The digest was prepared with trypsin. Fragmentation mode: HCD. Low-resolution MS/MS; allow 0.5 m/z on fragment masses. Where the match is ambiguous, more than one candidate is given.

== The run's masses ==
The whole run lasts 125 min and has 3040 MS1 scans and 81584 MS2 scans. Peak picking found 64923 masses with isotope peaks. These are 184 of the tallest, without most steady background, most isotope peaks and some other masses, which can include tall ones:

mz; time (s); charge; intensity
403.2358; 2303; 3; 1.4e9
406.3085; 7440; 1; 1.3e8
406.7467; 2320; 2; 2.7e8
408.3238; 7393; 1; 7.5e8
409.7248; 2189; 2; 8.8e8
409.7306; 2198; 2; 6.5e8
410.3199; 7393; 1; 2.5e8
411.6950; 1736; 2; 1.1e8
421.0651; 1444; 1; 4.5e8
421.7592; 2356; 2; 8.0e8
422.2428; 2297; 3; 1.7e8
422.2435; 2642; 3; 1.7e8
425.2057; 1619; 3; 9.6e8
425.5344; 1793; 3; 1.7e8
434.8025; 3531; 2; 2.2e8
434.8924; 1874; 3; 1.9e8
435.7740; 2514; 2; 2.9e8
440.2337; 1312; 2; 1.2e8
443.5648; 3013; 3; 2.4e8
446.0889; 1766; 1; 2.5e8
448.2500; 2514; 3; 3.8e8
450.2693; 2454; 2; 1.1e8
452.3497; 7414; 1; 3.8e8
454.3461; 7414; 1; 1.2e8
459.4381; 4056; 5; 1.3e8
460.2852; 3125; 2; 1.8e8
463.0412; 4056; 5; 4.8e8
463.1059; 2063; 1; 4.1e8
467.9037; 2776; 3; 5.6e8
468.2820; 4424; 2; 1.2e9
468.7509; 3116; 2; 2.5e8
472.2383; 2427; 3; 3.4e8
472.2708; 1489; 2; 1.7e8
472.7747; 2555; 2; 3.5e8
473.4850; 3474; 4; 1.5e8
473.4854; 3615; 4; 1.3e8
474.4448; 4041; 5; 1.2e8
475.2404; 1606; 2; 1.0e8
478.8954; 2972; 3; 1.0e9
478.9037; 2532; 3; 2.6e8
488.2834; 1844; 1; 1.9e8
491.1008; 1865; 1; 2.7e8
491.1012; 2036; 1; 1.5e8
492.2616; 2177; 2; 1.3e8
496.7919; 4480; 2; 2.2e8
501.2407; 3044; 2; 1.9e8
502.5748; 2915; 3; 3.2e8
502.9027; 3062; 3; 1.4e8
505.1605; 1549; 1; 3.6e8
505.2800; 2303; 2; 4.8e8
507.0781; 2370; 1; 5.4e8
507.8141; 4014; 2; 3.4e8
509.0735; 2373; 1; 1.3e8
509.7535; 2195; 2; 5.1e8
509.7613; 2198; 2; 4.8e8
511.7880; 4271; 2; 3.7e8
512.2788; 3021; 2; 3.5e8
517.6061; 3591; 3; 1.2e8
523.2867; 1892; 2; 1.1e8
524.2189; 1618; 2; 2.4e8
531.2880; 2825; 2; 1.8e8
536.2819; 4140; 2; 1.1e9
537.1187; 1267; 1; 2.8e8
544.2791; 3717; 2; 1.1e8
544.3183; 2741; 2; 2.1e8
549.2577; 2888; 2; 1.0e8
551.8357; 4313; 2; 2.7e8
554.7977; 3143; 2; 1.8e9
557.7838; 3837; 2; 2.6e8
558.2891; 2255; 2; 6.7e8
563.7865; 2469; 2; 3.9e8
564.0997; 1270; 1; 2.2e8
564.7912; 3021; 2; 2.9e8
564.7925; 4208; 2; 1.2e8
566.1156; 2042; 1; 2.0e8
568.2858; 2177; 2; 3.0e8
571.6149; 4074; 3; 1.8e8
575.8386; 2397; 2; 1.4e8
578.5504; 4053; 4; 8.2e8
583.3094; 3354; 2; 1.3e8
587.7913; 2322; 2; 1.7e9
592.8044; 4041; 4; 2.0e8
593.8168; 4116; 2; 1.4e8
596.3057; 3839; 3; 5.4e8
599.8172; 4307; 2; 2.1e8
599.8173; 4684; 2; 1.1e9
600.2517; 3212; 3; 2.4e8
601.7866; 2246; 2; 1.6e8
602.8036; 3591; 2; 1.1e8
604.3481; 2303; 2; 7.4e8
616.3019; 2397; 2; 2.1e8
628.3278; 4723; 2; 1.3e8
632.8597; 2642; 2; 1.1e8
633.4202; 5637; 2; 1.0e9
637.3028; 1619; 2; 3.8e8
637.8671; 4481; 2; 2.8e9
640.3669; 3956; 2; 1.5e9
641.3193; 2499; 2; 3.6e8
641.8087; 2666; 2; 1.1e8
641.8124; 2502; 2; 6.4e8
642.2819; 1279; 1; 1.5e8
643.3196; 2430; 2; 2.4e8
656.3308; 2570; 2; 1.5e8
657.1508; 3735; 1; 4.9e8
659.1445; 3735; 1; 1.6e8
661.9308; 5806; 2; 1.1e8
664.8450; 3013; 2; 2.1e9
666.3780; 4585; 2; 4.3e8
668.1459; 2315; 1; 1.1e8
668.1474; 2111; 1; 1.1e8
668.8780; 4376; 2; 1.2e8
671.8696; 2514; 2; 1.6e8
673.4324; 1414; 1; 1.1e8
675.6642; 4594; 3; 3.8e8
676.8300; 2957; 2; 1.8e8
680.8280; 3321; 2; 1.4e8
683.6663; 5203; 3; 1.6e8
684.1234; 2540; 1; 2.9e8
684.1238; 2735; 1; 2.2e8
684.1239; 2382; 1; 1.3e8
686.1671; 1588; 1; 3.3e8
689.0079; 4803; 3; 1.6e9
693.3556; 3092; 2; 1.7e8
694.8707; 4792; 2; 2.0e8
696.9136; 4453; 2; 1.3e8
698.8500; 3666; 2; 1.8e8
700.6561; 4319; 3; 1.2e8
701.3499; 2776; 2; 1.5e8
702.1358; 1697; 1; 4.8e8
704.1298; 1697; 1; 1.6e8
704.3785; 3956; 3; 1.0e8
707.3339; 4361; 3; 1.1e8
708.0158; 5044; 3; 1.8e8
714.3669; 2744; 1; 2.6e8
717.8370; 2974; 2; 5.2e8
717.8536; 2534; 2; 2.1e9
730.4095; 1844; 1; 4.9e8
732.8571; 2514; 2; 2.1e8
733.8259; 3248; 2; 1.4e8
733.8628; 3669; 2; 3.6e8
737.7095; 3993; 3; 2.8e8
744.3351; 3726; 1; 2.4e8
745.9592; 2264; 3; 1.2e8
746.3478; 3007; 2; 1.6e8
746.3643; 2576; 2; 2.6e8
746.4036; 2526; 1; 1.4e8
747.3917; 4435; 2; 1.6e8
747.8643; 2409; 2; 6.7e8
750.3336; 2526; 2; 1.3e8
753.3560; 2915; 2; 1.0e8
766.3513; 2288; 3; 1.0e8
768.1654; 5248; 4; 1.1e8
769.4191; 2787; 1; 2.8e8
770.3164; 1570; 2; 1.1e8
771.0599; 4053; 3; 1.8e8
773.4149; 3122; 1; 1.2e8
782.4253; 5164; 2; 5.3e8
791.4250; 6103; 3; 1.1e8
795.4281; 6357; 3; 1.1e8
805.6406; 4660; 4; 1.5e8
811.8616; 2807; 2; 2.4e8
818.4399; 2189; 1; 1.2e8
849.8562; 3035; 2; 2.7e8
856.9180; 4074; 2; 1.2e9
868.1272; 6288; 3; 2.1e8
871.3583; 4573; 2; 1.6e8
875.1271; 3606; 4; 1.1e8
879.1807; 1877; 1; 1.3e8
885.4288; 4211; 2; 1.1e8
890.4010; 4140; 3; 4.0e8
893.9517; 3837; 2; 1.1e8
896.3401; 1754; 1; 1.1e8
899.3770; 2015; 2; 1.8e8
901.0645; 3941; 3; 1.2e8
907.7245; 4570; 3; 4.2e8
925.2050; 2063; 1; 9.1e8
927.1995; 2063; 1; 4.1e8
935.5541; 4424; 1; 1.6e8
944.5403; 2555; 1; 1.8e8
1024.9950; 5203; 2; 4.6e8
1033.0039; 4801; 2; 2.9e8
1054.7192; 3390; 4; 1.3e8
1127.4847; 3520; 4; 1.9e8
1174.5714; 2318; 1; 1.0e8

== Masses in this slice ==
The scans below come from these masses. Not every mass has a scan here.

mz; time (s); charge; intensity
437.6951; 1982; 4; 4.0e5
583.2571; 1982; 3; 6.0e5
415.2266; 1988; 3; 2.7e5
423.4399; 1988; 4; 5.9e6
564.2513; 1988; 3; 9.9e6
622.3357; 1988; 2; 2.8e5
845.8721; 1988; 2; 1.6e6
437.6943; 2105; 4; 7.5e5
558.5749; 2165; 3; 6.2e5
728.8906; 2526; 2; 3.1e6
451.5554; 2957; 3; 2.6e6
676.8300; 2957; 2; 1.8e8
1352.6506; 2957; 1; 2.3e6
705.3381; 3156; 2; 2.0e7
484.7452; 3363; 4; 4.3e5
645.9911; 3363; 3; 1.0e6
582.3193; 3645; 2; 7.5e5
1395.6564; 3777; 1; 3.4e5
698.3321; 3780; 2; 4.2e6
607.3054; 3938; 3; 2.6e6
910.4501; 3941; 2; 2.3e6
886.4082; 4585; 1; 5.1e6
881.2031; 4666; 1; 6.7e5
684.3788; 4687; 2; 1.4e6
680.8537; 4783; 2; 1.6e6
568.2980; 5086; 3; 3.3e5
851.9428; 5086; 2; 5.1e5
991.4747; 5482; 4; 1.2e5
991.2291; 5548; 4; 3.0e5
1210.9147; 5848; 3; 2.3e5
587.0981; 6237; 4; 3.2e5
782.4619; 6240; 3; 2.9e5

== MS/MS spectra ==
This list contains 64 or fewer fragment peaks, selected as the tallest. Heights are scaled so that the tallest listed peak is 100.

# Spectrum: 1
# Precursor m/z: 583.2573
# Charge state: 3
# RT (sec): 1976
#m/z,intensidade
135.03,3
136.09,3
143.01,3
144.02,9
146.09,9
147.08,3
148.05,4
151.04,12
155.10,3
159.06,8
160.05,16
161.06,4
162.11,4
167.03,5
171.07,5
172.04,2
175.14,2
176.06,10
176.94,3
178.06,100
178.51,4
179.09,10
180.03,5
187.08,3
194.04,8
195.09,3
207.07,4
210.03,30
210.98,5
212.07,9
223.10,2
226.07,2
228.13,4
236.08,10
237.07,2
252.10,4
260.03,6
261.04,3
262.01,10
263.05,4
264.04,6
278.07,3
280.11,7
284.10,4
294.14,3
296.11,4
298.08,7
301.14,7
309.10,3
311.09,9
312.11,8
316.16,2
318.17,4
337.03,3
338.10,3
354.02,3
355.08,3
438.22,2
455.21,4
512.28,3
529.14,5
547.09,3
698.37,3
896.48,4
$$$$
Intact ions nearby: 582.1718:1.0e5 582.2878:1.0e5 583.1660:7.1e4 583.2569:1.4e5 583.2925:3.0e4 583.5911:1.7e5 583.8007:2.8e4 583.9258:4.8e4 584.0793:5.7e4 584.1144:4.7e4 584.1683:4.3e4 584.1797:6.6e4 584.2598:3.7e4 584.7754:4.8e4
Explained peaks: 318.17 y3+, 160.05 y3++, 512.28 y4+, 698.37 y5+, 151.04 b2++, 159.06 imm. W
First choice: YHGNAGDSFTWH(+57.02)NGK - 0.45; alternatively (+57.02)-YHGNAGDSFTWHNGK - 0.15; alternatively YHGNAGD(+57.02)SFTWHNGK - 0.05

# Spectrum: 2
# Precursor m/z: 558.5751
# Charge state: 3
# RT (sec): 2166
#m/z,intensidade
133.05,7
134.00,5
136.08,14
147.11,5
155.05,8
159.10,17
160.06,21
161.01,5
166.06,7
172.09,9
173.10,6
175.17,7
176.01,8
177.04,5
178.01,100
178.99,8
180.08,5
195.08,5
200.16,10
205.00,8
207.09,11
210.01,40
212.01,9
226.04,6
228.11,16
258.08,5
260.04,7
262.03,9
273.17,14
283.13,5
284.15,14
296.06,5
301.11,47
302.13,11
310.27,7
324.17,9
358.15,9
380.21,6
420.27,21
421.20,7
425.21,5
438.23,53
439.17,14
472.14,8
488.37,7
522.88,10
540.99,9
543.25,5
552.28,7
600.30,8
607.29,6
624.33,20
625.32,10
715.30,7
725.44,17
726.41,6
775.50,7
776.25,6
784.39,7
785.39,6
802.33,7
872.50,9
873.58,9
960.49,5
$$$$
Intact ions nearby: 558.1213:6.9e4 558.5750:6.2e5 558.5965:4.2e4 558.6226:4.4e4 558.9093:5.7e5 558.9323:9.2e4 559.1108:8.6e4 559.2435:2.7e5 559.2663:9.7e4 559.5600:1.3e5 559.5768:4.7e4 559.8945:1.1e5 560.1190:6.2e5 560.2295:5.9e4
Explained peaks: 147.11 y1+, 438.23 y4+, 624.33 y5+, 725.44 y6+, 872.50 y7+, 472.14 b4+, 543.25 b5+, 600.30 b6+, 715.30 b7+, 802.33 b8+, 420.27 y4-H2O+, 607.29 y5-NH3+, 784.39 b8-H2O+, 273.17 a2+, 284.15 y3-NH3+ or b2-NH3+, 301.11 b2+ or y3+, 358.15 b3+ or b7++, 136.08 imm. Y, 159.10 imm. W, 439.17 y4+ isotope, 625.32 y5+ isotope, 726.41 y6+ isotope
First choice: YHGNAGDSFTWHN(-17.03)GK - 0.65

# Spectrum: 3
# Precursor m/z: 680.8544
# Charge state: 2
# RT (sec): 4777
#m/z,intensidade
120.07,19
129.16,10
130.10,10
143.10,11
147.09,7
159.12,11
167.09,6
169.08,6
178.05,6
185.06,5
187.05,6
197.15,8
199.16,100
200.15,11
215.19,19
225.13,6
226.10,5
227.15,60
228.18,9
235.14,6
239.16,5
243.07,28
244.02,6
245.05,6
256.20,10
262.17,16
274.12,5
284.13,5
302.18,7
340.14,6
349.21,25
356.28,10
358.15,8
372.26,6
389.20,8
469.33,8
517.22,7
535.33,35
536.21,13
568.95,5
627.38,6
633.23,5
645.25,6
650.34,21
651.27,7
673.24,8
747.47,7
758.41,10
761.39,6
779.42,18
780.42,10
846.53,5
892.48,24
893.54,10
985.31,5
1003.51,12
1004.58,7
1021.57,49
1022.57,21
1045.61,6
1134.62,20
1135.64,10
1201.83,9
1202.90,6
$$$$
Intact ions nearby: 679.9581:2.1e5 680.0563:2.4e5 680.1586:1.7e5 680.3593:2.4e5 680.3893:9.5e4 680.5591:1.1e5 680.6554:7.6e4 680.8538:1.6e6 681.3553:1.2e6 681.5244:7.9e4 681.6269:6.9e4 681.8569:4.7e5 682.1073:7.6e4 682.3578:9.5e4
Explained peaks: 147.09 y1+, 262.17 y2+, 349.21 y3+, 535.33 y4+, 650.34 y5+, 779.42 y6+, 892.48 y7+, 1021.57 y8+, 1134.62 y9+, 227.15 b2+, 469.33 b4+, 129.16 y1-H2O+, 517.22 y4-H2O+, 633.23 y5-NH3+, 761.39 y6-H2O+, 1003.51 y8-H2O+, 199.16 a2+, 159.12 imm. W, 536.21 y4+ isotope, 651.27 y5+ isotope, 780.42 y6+ isotope, 893.54 y7+ isotope, 1022.57 y8+ isotope, 1135.64 y9+ isotope
First choice: LLIELEDWSDK - 0.99

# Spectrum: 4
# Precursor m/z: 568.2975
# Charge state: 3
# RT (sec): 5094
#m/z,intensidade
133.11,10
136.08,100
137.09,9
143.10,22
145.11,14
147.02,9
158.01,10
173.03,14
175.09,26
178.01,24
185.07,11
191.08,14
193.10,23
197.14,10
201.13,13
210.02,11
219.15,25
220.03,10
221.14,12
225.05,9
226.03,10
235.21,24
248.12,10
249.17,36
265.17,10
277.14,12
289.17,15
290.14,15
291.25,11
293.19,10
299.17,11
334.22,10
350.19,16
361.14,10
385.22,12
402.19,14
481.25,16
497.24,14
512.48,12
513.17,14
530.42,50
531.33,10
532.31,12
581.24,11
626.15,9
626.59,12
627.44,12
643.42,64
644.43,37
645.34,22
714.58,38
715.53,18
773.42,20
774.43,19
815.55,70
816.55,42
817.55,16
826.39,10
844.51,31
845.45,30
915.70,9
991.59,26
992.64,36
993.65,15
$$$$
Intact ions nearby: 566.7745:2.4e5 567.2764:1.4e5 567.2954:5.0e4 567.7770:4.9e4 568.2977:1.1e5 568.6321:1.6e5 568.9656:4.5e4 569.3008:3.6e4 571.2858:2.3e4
Explained peaks: 175.09 y1+, 402.19 y3+, 530.42 y4+, 643.42 y5+, 714.58 y6+, 815.55 y7+, 277.14 b2+, 334.22 b3+, 497.24 b4+, 249.17 a2+, 136.08 imm. Y, 531.33 y4+ isotope, 715.53 y6+ isotope, 816.55 y7+ isotope
First choice: YLGYEYVTALQNLR - 0.99

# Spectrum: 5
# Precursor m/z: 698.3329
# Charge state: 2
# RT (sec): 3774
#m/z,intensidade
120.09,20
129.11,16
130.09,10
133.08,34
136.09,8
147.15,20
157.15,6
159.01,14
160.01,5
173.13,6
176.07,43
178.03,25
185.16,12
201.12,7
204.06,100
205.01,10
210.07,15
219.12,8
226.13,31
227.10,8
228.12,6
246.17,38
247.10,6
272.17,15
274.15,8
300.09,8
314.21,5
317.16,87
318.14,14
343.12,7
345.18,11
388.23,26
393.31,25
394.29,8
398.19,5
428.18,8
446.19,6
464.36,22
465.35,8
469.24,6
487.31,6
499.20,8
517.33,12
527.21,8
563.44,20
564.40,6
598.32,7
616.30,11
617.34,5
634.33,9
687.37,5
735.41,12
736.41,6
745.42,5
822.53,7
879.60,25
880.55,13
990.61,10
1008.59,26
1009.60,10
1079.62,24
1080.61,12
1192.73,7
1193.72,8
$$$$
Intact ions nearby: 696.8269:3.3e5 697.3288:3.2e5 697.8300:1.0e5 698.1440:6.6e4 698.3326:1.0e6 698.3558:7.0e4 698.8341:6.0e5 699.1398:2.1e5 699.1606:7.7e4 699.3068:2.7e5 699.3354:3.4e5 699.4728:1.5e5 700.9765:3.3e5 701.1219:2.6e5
Explained peaks: 147.15 y1+, 246.17 y2+, 393.31 y3+, 464.36 y4+, 563.44 y5+, 735.41 y7+, 822.53 y8+, 879.60 y9+, 1008.59 y10+, 1079.62 y11+, 1192.73 y12+, 204.06 b1+, 317.16 b2+, 388.23 b3+, 517.33 b4+, 129.11 y1-H2O+, 990.61 y10-H2O+, 499.20 b4-H2O+, 176.07 a1+, 120.09 imm. F, 394.29 y3+ isotope, 465.35 y4+ isotope, 564.40 y5+ isotope, 736.41 y7+ isotope, 880.55 y9+ isotope, 1009.60 y10+ isotope, 1080.61 y11+ isotope
First choice: (+43.01)-C(+57.02)LAEGSGDVAFVK - 0.90

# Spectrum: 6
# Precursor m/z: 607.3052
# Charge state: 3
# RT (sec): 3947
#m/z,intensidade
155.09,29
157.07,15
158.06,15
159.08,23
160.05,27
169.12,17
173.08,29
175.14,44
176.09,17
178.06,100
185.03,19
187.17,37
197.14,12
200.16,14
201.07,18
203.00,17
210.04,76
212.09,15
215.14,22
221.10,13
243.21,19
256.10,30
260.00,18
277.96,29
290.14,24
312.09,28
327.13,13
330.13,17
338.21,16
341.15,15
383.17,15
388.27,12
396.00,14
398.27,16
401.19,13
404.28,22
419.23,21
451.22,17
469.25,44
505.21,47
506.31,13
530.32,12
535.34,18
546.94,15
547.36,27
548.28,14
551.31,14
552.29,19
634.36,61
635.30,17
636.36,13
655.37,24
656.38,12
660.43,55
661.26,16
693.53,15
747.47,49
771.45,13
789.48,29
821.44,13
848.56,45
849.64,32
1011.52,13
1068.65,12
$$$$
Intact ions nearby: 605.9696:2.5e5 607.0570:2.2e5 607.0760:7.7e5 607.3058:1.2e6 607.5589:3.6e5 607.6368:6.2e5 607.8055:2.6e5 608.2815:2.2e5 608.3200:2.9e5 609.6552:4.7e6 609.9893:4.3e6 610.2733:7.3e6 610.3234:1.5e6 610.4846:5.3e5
Explained peaks: 175.14 y1+, 404.28 y4+, 505.21 y5+, 634.36 y6+, 747.47 y7+, 848.56 y8+, 1011.52 y9+, 1068.65 y10+, 256.10 b3+, 327.13 b4+, 398.27 b5+, 469.25 b6+, 655.37 b7+, 157.07 a2+ or y1-H2O+, 159.08 imm. W, 635.30 y6+ isotope, 656.38 b7+ isotope
First choice: SPAAAAWPGYTLETASAR - 0.99

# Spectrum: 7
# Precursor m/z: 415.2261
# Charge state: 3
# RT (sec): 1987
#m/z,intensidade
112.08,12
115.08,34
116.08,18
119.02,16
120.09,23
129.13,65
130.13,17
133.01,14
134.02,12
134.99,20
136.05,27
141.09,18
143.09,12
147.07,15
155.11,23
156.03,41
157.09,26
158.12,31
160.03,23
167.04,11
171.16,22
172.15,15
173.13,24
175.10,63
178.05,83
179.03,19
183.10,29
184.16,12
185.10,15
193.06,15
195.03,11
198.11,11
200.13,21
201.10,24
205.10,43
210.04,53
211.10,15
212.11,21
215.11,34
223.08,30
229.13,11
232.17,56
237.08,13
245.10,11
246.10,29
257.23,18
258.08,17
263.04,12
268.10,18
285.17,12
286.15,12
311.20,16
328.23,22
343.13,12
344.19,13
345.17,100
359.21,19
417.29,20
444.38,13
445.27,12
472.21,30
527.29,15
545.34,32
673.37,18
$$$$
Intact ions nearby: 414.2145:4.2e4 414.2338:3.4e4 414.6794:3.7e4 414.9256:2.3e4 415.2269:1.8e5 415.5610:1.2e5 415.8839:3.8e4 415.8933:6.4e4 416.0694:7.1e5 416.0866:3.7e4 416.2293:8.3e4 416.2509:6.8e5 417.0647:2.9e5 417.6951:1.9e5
Explained peaks: 175.10 y1+, 232.17 y2+, 345.17 y3+, 545.34 y5+, 673.37 y7+, 115.08 b2++, 343.13 b3+, 472.21 b4+, 158.12 y1-NH3+, 215.11 y2-NH3+, 527.29 y5-H2O+, 200.13 a2+, 328.23 y3-NH3+ or y7-H2O++
First choice: KVDEVGAEALGR - 0.99

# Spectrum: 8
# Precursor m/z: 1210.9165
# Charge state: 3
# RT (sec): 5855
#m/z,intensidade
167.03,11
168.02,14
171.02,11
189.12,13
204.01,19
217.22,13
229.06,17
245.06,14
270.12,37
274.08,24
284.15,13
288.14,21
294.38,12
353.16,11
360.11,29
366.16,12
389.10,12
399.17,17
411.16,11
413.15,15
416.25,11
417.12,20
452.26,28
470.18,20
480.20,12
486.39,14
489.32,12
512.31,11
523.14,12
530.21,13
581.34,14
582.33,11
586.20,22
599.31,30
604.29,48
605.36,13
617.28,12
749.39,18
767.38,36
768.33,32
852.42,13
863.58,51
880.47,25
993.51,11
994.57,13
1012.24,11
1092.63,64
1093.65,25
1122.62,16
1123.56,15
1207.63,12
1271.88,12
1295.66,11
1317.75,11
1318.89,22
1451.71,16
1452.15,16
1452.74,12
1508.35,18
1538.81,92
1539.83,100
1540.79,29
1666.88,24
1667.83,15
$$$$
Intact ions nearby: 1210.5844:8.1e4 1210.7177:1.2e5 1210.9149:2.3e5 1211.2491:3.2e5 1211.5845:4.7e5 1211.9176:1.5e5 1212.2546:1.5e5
Explained peaks: 416.25 y3+, 863.58 y8+, 1092.63 y11+, 1207.63 y12+, 604.29 y12++, 1538.81 y15+, 1666.88 y16+, 1271.88 y23++, 189.12 b2+, 417.12 b4+, 530.21 b5+, 617.28 b6+, 512.31 b5-H2O+, 599.31 b6-H2O+, 270.12 b3-H2O+ or y2-H2O+, 288.14 b3+ or y2+, 1093.65 y11+ isotope, 1539.83 y15+ isotope, 1667.83 y16+ isotope
First choice: TSVELSLPFDEDYIIEIKPFSDGGDGSSSEQIR - 0.90

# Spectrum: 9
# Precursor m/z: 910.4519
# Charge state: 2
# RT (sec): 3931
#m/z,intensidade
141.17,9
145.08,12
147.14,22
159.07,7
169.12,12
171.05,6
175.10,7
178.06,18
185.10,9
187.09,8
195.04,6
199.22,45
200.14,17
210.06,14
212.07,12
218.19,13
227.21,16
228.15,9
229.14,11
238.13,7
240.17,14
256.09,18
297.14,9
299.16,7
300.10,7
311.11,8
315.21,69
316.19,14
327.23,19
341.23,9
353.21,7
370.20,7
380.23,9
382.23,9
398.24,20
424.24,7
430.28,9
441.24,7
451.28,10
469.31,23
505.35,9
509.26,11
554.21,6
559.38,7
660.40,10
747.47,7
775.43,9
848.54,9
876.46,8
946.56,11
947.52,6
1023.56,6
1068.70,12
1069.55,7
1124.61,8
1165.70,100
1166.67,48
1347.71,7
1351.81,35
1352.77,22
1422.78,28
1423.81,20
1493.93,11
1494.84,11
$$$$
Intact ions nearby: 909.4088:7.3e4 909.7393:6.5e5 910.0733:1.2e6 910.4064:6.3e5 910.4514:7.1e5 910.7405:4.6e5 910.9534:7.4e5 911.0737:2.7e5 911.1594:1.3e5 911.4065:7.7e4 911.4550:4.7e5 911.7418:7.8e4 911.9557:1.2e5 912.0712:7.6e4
The same neutral mass as scan 6, at another charge and at about the same time. Shared peaks include that scan's b4+, b5+, b6+, y1+, y5+, y7+, y8+ and y10+.
Explained peaks: 175.10 y1+, 505.35 y5+, 747.47 y7+, 848.54 y8+, 1068.70 y10+, 1165.70 y11+, 1351.81 y12+, 1422.78 y13+, 1493.93 y14+, 185.10 b2+, 256.09 b3+, 327.23 b4+, 398.24 b5+, 469.31 b6+, 229.14 y2-NH3+, 315.21 y3-H2O+, 238.13 b3-H2O+, 380.23 b5-H2O+, 451.28 b6-H2O+, 299.16 a4+, 370.20 a5+, 441.24 a6+, 159.07 imm. W, 1069.55 y10+ isotope, 1166.67 y11+ isotope, 1352.77 y12+ isotope, 1423.81 y13+ isotope, 1494.84 y14+ isotope
First choice: SPAAAAWPGYTLETASAR - 0.99

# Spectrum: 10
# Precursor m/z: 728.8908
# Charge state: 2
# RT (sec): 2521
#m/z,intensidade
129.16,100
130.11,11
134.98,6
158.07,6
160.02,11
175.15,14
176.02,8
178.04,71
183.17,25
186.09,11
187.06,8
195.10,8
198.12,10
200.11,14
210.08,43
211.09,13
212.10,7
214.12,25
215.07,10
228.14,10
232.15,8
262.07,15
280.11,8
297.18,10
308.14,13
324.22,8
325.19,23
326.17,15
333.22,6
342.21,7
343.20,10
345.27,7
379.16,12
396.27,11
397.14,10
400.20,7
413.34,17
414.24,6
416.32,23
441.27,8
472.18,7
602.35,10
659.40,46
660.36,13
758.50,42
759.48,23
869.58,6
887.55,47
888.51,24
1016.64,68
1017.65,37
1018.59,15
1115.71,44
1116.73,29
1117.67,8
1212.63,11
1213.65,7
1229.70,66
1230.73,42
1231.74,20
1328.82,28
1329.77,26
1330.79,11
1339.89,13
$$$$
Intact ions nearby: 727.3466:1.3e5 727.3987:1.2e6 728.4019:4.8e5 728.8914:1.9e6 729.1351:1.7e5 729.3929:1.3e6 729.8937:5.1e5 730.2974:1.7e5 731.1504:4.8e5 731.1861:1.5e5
Explained peaks: 175.15 y1+, 232.15 y2+, 345.27 y3+, 416.32 y4+, 602.35 y6+, 659.40 y7+, 758.50 y8+, 887.55 y9+, 1016.64 y10+, 1115.71 y11+, 1229.70 y12+, 1328.82 y13+, 228.14 b2+, 342.21 b3+, 441.27 b4+, 158.07 y1-NH3+, 214.12 y2-H2O+, 869.58 y9-H2O+, 1212.63 y12-NH3+, 324.22 b3-H2O+, 325.19 b3-NH3+, 413.34 a4+, 660.36 y7+ isotope, 759.48 y8+ isotope, 888.51 y9+ isotope, 1017.65 y10+ isotope, 1116.73 y11+ isotope, 1213.65 y12-NH3+ isotope, 1230.73 y12+ isotope, 1329.77 y13+ isotope
First choice: KVNVEEVGGEALGR - 0.99

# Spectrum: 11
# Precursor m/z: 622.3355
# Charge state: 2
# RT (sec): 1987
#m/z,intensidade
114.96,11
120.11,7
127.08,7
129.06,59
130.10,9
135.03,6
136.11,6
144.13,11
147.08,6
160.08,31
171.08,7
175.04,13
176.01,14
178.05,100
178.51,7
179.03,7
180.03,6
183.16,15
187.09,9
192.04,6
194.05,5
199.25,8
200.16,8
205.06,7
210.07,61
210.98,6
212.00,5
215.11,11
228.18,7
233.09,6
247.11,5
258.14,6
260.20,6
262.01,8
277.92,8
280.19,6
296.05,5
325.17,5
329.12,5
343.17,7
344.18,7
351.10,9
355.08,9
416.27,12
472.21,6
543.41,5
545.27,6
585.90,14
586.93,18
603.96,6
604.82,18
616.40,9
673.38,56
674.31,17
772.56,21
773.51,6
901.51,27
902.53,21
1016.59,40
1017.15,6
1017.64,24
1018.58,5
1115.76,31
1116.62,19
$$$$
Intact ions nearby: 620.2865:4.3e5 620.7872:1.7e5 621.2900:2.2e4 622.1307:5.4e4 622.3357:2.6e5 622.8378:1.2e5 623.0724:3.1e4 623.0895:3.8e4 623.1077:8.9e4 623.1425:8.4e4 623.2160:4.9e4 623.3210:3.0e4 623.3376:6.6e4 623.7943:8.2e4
The same neutral mass as scan 7, in a different charge state and at about the same time. Recurring here: scan 7's b3+, b4+, y1+, y5+ and y7+.
Explained peaks: 175.04 y1+, 416.27 y4+, 545.27 y5+, 616.40 y6+, 673.38 y7+, 772.56 y8+, 901.51 y9+, 1016.59 y10+, 1115.76 y11+, 228.18 b2+, 343.17 b3+, 472.21 b4+, 215.11 y2-NH3+, 210.07 b2-H2O+, 325.17 b3-H2O+, 200.16 a2+, 543.41 a5+, 674.31 y7+ isotope, 773.51 y8+ isotope, 1116.62 y11+ isotope
First choice: KVDEVGAEALGR - 0.99

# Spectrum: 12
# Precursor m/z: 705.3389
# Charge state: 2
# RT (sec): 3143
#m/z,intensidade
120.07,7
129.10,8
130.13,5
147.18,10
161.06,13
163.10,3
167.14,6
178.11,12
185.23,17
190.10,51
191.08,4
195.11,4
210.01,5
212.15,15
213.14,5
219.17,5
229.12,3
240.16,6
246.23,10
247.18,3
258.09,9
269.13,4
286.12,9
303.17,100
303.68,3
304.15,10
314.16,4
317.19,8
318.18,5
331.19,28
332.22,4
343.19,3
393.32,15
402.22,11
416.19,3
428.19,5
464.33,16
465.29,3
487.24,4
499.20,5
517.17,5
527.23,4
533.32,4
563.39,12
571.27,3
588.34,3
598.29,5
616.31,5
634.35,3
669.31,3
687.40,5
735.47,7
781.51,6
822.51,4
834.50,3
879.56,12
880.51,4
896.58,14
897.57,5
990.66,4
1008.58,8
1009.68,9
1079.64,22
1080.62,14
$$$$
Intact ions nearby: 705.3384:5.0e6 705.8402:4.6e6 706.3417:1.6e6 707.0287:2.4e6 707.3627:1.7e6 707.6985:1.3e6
Explained peaks: 147.18 y1+, 246.23 y2+, 393.32 y3+, 464.33 y4+, 563.39 y5+, 735.47 y7+, 822.51 y8+, 879.56 y9+, 1008.58 y10+, 1079.64 y11+, 331.19 b2+, 402.22 b3+, 588.34 b5+, 129.10 y1-H2O+, 229.12 y2-NH3+, 190.10 a1+, 303.17 a2+, 120.07 imm. F, 465.29 y4+ isotope, 880.51 y9+ isotope, 1080.62 y11+ isotope
First choice: (+57.02)-C(+57.02)LAEGSGDVAFVK - 0.35

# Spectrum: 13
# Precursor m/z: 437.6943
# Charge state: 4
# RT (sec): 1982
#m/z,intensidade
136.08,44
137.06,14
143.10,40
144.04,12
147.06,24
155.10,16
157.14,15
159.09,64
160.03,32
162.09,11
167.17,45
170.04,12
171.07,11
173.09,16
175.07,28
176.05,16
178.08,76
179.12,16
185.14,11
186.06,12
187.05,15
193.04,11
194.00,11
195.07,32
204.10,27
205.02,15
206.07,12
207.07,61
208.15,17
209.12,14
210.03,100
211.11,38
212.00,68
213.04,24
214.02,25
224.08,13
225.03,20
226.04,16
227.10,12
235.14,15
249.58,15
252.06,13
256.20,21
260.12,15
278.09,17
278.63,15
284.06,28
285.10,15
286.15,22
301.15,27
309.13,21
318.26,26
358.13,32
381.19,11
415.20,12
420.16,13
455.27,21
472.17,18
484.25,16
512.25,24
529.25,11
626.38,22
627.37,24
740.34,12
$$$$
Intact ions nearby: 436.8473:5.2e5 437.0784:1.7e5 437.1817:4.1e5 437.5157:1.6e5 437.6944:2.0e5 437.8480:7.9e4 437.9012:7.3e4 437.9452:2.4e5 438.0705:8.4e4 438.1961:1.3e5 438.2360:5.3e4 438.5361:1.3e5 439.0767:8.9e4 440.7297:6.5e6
Explained peaks: no ion series assigned
First choice: no confident match

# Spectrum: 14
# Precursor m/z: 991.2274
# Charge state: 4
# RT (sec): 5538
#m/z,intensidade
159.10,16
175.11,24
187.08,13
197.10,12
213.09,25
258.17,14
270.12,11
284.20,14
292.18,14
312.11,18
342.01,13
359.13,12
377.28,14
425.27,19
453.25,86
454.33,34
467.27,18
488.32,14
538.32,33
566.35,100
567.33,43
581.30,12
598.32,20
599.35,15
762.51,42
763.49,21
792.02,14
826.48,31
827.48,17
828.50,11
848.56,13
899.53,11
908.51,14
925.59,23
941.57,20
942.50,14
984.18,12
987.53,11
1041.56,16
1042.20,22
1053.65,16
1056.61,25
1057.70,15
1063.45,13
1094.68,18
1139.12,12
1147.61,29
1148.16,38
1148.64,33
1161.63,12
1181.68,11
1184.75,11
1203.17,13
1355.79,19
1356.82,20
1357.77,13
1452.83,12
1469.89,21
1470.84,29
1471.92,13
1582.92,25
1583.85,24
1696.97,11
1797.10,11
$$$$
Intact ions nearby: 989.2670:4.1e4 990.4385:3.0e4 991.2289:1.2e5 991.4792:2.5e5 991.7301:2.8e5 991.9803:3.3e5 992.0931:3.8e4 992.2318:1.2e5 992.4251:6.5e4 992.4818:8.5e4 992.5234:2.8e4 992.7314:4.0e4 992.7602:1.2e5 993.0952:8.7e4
Explained peaks: 175.11 y1+, 826.48 y6+, 941.57 y7+, 1056.61 y8+, 1184.75 y9+, 1355.79 y11+, 1469.89 y12+, 1582.92 y13+, 792.02 y13++, 848.56 y14++, 1797.10 y15+, 1041.56 y17++, 1147.61 y19++, 187.08 b2+, 762.51 b7+, 925.59 b8+, 1053.65 b9+, 1181.68 b10+, 1452.83 y12-NH3+, 425.27 a4+, 453.25 y3+ or b4+, 566.35 y4+ or b5+, 159.10 imm. W, 763.49 b7+ isotope, 827.48 y6+ isotope, 942.50 y7+ isotope, 1057.70 y8+ isotope, 1356.82 y11+ isotope, 1583.85 y13+ isotope
First choice: VSEHIPVYQQEDDQPDVWTLLNGNKDDFLIYDR - 0.99

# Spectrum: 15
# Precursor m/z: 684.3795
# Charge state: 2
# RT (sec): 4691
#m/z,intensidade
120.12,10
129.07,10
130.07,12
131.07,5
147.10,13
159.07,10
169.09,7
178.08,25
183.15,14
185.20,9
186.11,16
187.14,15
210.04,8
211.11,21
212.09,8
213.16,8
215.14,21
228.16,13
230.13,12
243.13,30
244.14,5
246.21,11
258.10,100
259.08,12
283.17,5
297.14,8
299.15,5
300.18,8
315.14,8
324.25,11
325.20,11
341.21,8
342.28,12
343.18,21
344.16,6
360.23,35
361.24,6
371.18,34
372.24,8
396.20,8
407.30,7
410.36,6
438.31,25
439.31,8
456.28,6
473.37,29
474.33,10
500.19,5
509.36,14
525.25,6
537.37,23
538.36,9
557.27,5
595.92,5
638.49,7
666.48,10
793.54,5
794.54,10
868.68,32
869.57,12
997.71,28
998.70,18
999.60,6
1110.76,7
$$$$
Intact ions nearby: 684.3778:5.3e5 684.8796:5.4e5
Explained peaks: 147.10 y1+, 246.21 y2+, 360.23 y3+, 473.37 y4+, 868.68 y8+, 997.71 y9+, 1110.76 y10+, 159.07 b1+, 258.10 b2+, 371.18 b3+, 500.19 b4+, 557.27 b5+, 129.07 y1-H2O+, 130.07 y1-NH3+, 228.16 y2-H2O+, 456.28 y4-NH3+, 793.54 y7-H2O+, 230.13 a2+, 342.28 y6++ or y3-H2O+, 343.18 a3+ or y3-NH3+, 361.24 y3+ isotope, 372.24 b3+ isotope, 474.33 y4+ isotope, 869.57 y8+ isotope, 998.70 y9+ isotope
First choice: (+43.01)-DVLEGQPLLNVK - 0.90

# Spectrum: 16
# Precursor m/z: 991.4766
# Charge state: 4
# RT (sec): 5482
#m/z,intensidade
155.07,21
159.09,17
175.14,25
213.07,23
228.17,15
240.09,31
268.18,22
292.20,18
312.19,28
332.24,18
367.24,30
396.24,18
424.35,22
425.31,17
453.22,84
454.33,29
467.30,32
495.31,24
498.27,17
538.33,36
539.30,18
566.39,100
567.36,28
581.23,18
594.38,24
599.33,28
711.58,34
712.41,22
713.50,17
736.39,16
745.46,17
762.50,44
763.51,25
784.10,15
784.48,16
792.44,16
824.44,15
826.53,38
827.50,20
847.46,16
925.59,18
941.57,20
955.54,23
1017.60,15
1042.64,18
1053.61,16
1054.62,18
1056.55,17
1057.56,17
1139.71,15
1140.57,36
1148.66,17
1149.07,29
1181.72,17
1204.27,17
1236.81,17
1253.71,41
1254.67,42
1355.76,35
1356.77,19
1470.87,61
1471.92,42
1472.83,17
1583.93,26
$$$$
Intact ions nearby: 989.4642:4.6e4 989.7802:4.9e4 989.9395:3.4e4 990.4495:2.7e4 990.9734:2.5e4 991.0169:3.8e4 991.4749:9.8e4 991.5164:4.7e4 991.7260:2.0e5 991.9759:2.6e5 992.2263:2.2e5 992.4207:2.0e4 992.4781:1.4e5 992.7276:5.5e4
Relative to scan 14, the neutral mass is about 1.00 Da heavier. Shared peaks include that scan's b9+, b10+, y1+, y6+, y7+, y8+, y11+ and y13++.
Explained peaks: 175.14 y1+, 826.53 y6+, 941.57 y7+, 1056.55 y8+, 1355.76 y11+, 1470.87 y12+, 1583.93 y13+, 792.44 y13++, 332.24 b6++, 762.50 b7+, 925.59 b8+, 1053.61 b9+, 1181.72 b10+, 538.33 a5+, 453.22 y3+ or b4+, 566.39 y4+ or b5+, 159.09 imm. W, 763.51 b7+ isotope, 827.50 y6+ isotope, 1356.77 y11+ isotope, 1471.92 y12+ isotope
First choice: VSEHIPVYQQEDDQPDVWTLLN(+0.98)GNKDDFLIYDR - 0.65; alternatively VSEHIPVYQQEDDQPDVWTLLNGN(+0.98)KDDFLIYDR - 0.10

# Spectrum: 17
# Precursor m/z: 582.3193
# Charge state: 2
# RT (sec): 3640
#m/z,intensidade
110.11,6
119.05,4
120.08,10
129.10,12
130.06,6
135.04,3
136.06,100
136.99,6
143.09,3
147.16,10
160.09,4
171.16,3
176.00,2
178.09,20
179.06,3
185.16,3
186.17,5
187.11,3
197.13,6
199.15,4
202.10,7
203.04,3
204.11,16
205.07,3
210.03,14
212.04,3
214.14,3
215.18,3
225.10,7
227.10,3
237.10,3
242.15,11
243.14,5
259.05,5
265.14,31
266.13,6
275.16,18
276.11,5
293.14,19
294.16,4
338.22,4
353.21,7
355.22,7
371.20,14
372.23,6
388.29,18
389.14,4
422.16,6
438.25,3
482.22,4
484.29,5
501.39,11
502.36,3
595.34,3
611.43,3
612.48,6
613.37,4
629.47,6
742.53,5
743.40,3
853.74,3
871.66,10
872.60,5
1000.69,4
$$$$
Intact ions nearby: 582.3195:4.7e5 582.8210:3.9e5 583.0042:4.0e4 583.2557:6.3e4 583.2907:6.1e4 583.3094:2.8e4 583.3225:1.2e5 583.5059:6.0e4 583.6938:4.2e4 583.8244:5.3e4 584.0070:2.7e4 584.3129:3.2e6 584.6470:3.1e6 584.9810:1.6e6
Explained peaks: 147.16 y1+, 204.11 y2+, 388.29 y4+, 501.39 y5+, 629.47 y6+, 742.53 y7+, 871.66 y8+, 1000.69 y9+, 293.14 b2+, 422.16 b3+, 129.10 y1-H2O+, 186.17 y2-H2O+, 371.20 y4-NH3+, 611.43 y6-H2O+, 612.48 y6-NH3+, 265.14 a2+, 275.16 y3+ or b2-H2O+, 389.14 y4+ isotope, 502.36 y5+ isotope, 743.40 y7+ isotope
First choice: YEELQILAGK - 0.99

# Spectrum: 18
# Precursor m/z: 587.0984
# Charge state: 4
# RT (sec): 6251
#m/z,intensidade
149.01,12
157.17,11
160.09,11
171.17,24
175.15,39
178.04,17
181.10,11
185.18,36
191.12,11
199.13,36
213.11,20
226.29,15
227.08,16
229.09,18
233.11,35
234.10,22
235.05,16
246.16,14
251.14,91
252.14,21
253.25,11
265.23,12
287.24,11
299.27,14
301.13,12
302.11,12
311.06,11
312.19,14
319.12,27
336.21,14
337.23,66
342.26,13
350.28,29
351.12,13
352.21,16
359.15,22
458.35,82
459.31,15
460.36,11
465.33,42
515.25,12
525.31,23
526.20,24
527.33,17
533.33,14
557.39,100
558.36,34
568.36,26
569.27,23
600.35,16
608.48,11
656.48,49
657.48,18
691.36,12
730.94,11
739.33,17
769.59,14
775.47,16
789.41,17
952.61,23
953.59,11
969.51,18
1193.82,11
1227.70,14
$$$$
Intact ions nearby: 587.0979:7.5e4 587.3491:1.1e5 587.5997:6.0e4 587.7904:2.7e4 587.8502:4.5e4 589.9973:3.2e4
Explained peaks: 175.15 y1+, 246.16 y2+, 359.15 y3+, 458.35 y4+, 557.39 y5+, 656.48 y6+, 769.59 y7+, 251.14 b2+, 350.28 b3+, 465.33 b4+, 233.11 b4++, 691.36 b6+, 952.61 b8+, 789.41 b14++, 157.17 y1-H2O+, 342.26 y3-NH3+, 459.31 y4+ isotope, 558.36 y5+ isotope, 657.48 y6+ isotope, 953.59 b8+ isotope
First choice: LHVDPENFKLLGNVLVVVLAR - 0.99

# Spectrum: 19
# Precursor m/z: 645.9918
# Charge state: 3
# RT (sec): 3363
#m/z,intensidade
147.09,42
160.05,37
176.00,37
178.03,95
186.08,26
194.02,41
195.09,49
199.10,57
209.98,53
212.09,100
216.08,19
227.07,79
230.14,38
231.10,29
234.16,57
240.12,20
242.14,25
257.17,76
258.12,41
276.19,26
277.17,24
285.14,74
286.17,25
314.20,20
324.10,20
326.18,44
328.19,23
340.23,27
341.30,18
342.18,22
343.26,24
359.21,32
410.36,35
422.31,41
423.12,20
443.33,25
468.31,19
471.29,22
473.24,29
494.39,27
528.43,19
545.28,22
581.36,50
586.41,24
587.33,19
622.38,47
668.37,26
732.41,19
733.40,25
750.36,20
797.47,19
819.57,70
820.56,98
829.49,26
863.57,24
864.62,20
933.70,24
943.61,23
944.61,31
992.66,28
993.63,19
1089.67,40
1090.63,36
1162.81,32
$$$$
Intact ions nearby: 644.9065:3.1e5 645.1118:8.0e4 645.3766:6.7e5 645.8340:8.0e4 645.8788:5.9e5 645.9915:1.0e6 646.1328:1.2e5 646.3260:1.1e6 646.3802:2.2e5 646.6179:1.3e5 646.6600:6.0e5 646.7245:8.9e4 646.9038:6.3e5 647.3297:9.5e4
Explained peaks: 147.09 y1+, 422.31 y3+, 276.19 y4++, 622.38 y5+, 750.36 y6+, 863.57 y7+, 992.66 y8+, 1089.67 y9+, 545.28 y9++, 285.14 b2+, 342.18 b3+, 944.61 b8+, 732.41 y6-H2O+, 733.40 y6-NH3+, 324.10 b3-H2O+, 581.36 b5-H2O+, 829.49 b7-H2O+, 528.43 b9-H2O++, 314.20 a3+, 257.17 a2+ or y2-H2O+, 993.63 y8+ isotope
First choice: HFGKEFTPELQAEFQK - 0.99

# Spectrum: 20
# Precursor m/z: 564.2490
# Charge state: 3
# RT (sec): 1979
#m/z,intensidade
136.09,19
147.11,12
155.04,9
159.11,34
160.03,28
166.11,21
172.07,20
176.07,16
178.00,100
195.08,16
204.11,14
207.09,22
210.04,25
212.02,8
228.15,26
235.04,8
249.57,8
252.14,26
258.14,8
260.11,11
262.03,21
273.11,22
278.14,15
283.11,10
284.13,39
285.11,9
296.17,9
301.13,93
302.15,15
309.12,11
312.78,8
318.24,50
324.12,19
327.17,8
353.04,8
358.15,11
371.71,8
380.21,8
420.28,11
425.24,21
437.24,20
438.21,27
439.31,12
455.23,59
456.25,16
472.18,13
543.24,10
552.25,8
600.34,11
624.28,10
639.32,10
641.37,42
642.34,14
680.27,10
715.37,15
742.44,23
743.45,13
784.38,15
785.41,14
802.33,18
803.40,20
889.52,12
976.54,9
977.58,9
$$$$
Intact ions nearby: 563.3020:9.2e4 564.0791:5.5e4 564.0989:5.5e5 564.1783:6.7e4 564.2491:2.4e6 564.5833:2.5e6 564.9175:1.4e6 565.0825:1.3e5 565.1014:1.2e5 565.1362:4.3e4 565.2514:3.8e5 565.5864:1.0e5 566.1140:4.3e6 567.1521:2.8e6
Explained peaks: 147.11 y1+, 204.11 y2+, 318.24 y3+, 455.23 y4+, 641.37 y5+, 742.44 y6+, 371.71 y6++, 889.52 y7+, 976.54 y8+, 301.13 b2+, 472.18 b4+, 543.24 b5+, 600.34 b6+, 715.37 b7+, 802.33 b8+, 437.24 y4-H2O+, 438.21 y4-NH3+, 624.28 y5-NH3+, 283.11 b2-H2O+, 784.38 b8-H2O+, 273.11 a2+, 358.15 b3+ or b7++, 136.09 imm. Y, 159.11 imm. W, 456.25 y4+ isotope, 642.34 y5+ isotope, 743.45 y6+ isotope
First choice: YHGNAGDSFTWHNGK - 0.99

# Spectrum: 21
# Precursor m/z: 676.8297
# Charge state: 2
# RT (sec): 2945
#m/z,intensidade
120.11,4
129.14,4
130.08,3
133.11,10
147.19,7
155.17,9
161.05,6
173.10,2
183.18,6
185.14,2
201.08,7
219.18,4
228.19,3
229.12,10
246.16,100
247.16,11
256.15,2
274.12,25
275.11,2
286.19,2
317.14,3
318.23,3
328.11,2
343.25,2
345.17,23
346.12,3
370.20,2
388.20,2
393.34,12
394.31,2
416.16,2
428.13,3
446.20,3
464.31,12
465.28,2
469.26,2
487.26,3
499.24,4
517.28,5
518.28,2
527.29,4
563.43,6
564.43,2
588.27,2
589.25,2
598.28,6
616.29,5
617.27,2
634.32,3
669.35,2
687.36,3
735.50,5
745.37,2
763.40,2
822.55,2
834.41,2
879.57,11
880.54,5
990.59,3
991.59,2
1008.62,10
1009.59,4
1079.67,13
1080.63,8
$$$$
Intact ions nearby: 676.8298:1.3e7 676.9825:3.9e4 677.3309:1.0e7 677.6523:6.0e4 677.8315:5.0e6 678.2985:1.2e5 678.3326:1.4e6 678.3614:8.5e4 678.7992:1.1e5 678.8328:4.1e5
Compared with scan 5, this peptide measures about 43.01 Da lighter. The peaks in common include scan 5's y3+, y4+, y5+, y7+, y8+, y9+, y10+ and y11+. Shifted by that mass: that scan's b2+ to 274.12, b3+ to 345.17.
Explained peaks: 147.19 y1+, 393.34 y3+, 464.31 y4+, 563.43 y5+, 735.50 y7+, 822.55 y8+, 879.57 y9+, 1008.62 y10+, 1079.67 y11+, 274.12 b2+, 345.17 b3+, 129.14 y1-H2O+, 228.19 y2-H2O+, 990.59 y10-H2O+, 256.15 b2-H2O+, 133.11 a1+, 317.14 a3+, 246.16 a2+ or y2+, 120.11 imm. F, 394.31 y3+ isotope, 465.28 y4+ isotope, 564.43 y5+ isotope, 880.54 y9+ isotope, 1009.59 y10+ isotope, 1080.63 y11+ isotope
First choice: C(+57.02)LAEGSGDVAFVK - 0.99

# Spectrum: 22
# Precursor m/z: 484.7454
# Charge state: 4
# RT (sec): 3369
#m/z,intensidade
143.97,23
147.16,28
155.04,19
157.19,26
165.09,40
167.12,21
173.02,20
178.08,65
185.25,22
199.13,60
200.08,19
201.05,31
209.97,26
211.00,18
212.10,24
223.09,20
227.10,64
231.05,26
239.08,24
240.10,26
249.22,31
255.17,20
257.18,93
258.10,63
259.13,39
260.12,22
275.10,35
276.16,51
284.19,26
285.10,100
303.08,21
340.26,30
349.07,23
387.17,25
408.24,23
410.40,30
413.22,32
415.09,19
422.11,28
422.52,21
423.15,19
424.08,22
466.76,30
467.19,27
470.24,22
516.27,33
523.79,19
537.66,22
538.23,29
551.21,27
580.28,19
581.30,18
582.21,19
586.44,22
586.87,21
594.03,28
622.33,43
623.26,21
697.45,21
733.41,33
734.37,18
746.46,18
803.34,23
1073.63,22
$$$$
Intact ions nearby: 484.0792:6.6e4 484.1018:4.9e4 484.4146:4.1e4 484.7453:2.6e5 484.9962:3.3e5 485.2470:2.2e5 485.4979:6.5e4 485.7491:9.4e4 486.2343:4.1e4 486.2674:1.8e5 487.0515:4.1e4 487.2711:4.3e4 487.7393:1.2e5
The same neutral mass as scan 19, in a different charge state and at about the same time. Recurring here: that scan's b2+, y1+, y3+, y4++ and y5+.
Explained peaks: 147.16 y1+, 275.10 y2+, 422.11 y3+, 551.21 y4+, 276.16 y4++, 622.33 y5+, 285.10 b2+, 470.24 b4+, 746.46 b6+, 424.08 b7++, 594.03 b10++, 586.87 y10-H2O++, 582.21 b5-NH3+, 257.18 a2+ or y2-H2O+, 623.26 y5+ isotope
First choice: HFGKEFTPELQAEFQK - 0.99

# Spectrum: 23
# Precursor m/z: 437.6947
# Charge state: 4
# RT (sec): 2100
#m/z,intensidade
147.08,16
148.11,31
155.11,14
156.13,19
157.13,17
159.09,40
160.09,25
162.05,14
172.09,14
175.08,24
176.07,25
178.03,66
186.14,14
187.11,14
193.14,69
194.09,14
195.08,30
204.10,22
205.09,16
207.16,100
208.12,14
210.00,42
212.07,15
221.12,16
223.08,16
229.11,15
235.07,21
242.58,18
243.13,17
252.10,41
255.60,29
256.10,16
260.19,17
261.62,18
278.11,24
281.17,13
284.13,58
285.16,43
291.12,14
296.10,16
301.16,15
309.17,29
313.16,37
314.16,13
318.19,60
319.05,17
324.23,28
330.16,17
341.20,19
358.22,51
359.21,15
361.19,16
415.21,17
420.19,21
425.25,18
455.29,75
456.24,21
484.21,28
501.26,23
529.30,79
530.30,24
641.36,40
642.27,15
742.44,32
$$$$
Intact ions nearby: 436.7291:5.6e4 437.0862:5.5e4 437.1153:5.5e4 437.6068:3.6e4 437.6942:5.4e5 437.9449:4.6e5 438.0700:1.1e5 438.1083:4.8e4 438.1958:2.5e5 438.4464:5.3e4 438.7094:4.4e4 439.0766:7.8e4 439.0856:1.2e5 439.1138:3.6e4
Against scan 20, the neutral mass is about 57.02 Da heavier. The peaks in common include that scan's y1+, y2+, y3+, y4+, y5+ and y6+. Moved by the same mass: that scan's b2+ to 358.22, b4+ to 529.30.
Explained peaks: 147.08 y1+, 204.10 y2+, 318.19 y3+, 455.29 y4+, 641.36 y5+, 742.44 y6+, 221.12 b1+, 358.22 b2+, 415.21 b3+, 529.30 b4+, 186.14 y2-H2O+, 193.14 a1+, 330.16 a2+, 501.26 a4+, 159.09 imm. W, 359.21 b2+ isotope, 456.24 y4+ isotope, 530.30 b4+ isotope, 642.27 y5+ isotope
First choice: (+57.02)-YHGNAGDSFTWHNGK - 0.60; alternatively YH(+57.02)GNAGDSFTWHNGK - 0.25

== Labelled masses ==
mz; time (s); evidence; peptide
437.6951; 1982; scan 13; not assigned
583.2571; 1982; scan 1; YHGNAGDSFTWH(+57.02)NGK (only a guess)
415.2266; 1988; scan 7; KVDEVGAEALGR
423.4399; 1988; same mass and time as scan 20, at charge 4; YHGNAGDSFTWHNGK
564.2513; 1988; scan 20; YHGNAGDSFTWHNGK
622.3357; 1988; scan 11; KVDEVGAEALGR
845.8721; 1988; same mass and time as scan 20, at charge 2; YHGNAGDSFTWHNGK
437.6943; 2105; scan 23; (+57.02)-YHGNAGDSFTWHNGK (site uncertain)
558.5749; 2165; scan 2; YHGNAGDSFTWHN(-17.03)GK (uncertain)
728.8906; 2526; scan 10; KVNVEEVGGEALGR
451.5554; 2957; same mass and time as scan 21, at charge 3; C(+57.02)LAEGSGDVAFVK
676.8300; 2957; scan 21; C(+57.02)LAEGSGDVAFVK
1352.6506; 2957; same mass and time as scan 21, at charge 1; C(+57.02)LAEGSGDVAFVK
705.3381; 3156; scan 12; (+57.02)-C(+57.02)LAEGSGDVAFVK (only a guess)
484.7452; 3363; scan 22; HFGKEFTPELQAEFQK
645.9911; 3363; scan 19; HFGKEFTPELQAEFQK
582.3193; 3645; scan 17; YEELQILAGK
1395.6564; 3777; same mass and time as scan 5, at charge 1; (+43.01)-C(+57.02)LAEGSGDVAFVK
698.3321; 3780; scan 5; (+43.01)-C(+57.02)LAEGSGDVAFVK
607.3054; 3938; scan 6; SPAAAAWPGYTLETASAR
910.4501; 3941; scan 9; SPAAAAWPGYTLETASAR
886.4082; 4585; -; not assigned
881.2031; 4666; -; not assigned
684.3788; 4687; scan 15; (+43.01)-DVLEGQPLLNVK
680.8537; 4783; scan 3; LLIELEDWSDK
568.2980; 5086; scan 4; YLGYEYVTALQNLR
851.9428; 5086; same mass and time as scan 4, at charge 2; YLGYEYVTALQNLR
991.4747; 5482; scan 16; VSEHIPVYQQEDDQPDVWTLLN(+0.98)GNKDDFLIYDR (uncertain)
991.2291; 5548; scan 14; VSEHIPVYQQEDDQPDVWTLLNGNKDDFLIYDR
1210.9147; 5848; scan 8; TSVELSLPFDEDYIIEIKPFSDGGDGSSSEQIR
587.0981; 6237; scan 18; LHVDPENFKLLGNVLVVVLAR
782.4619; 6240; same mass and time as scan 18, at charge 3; LHVDPENFKLLGNVLVVVLAR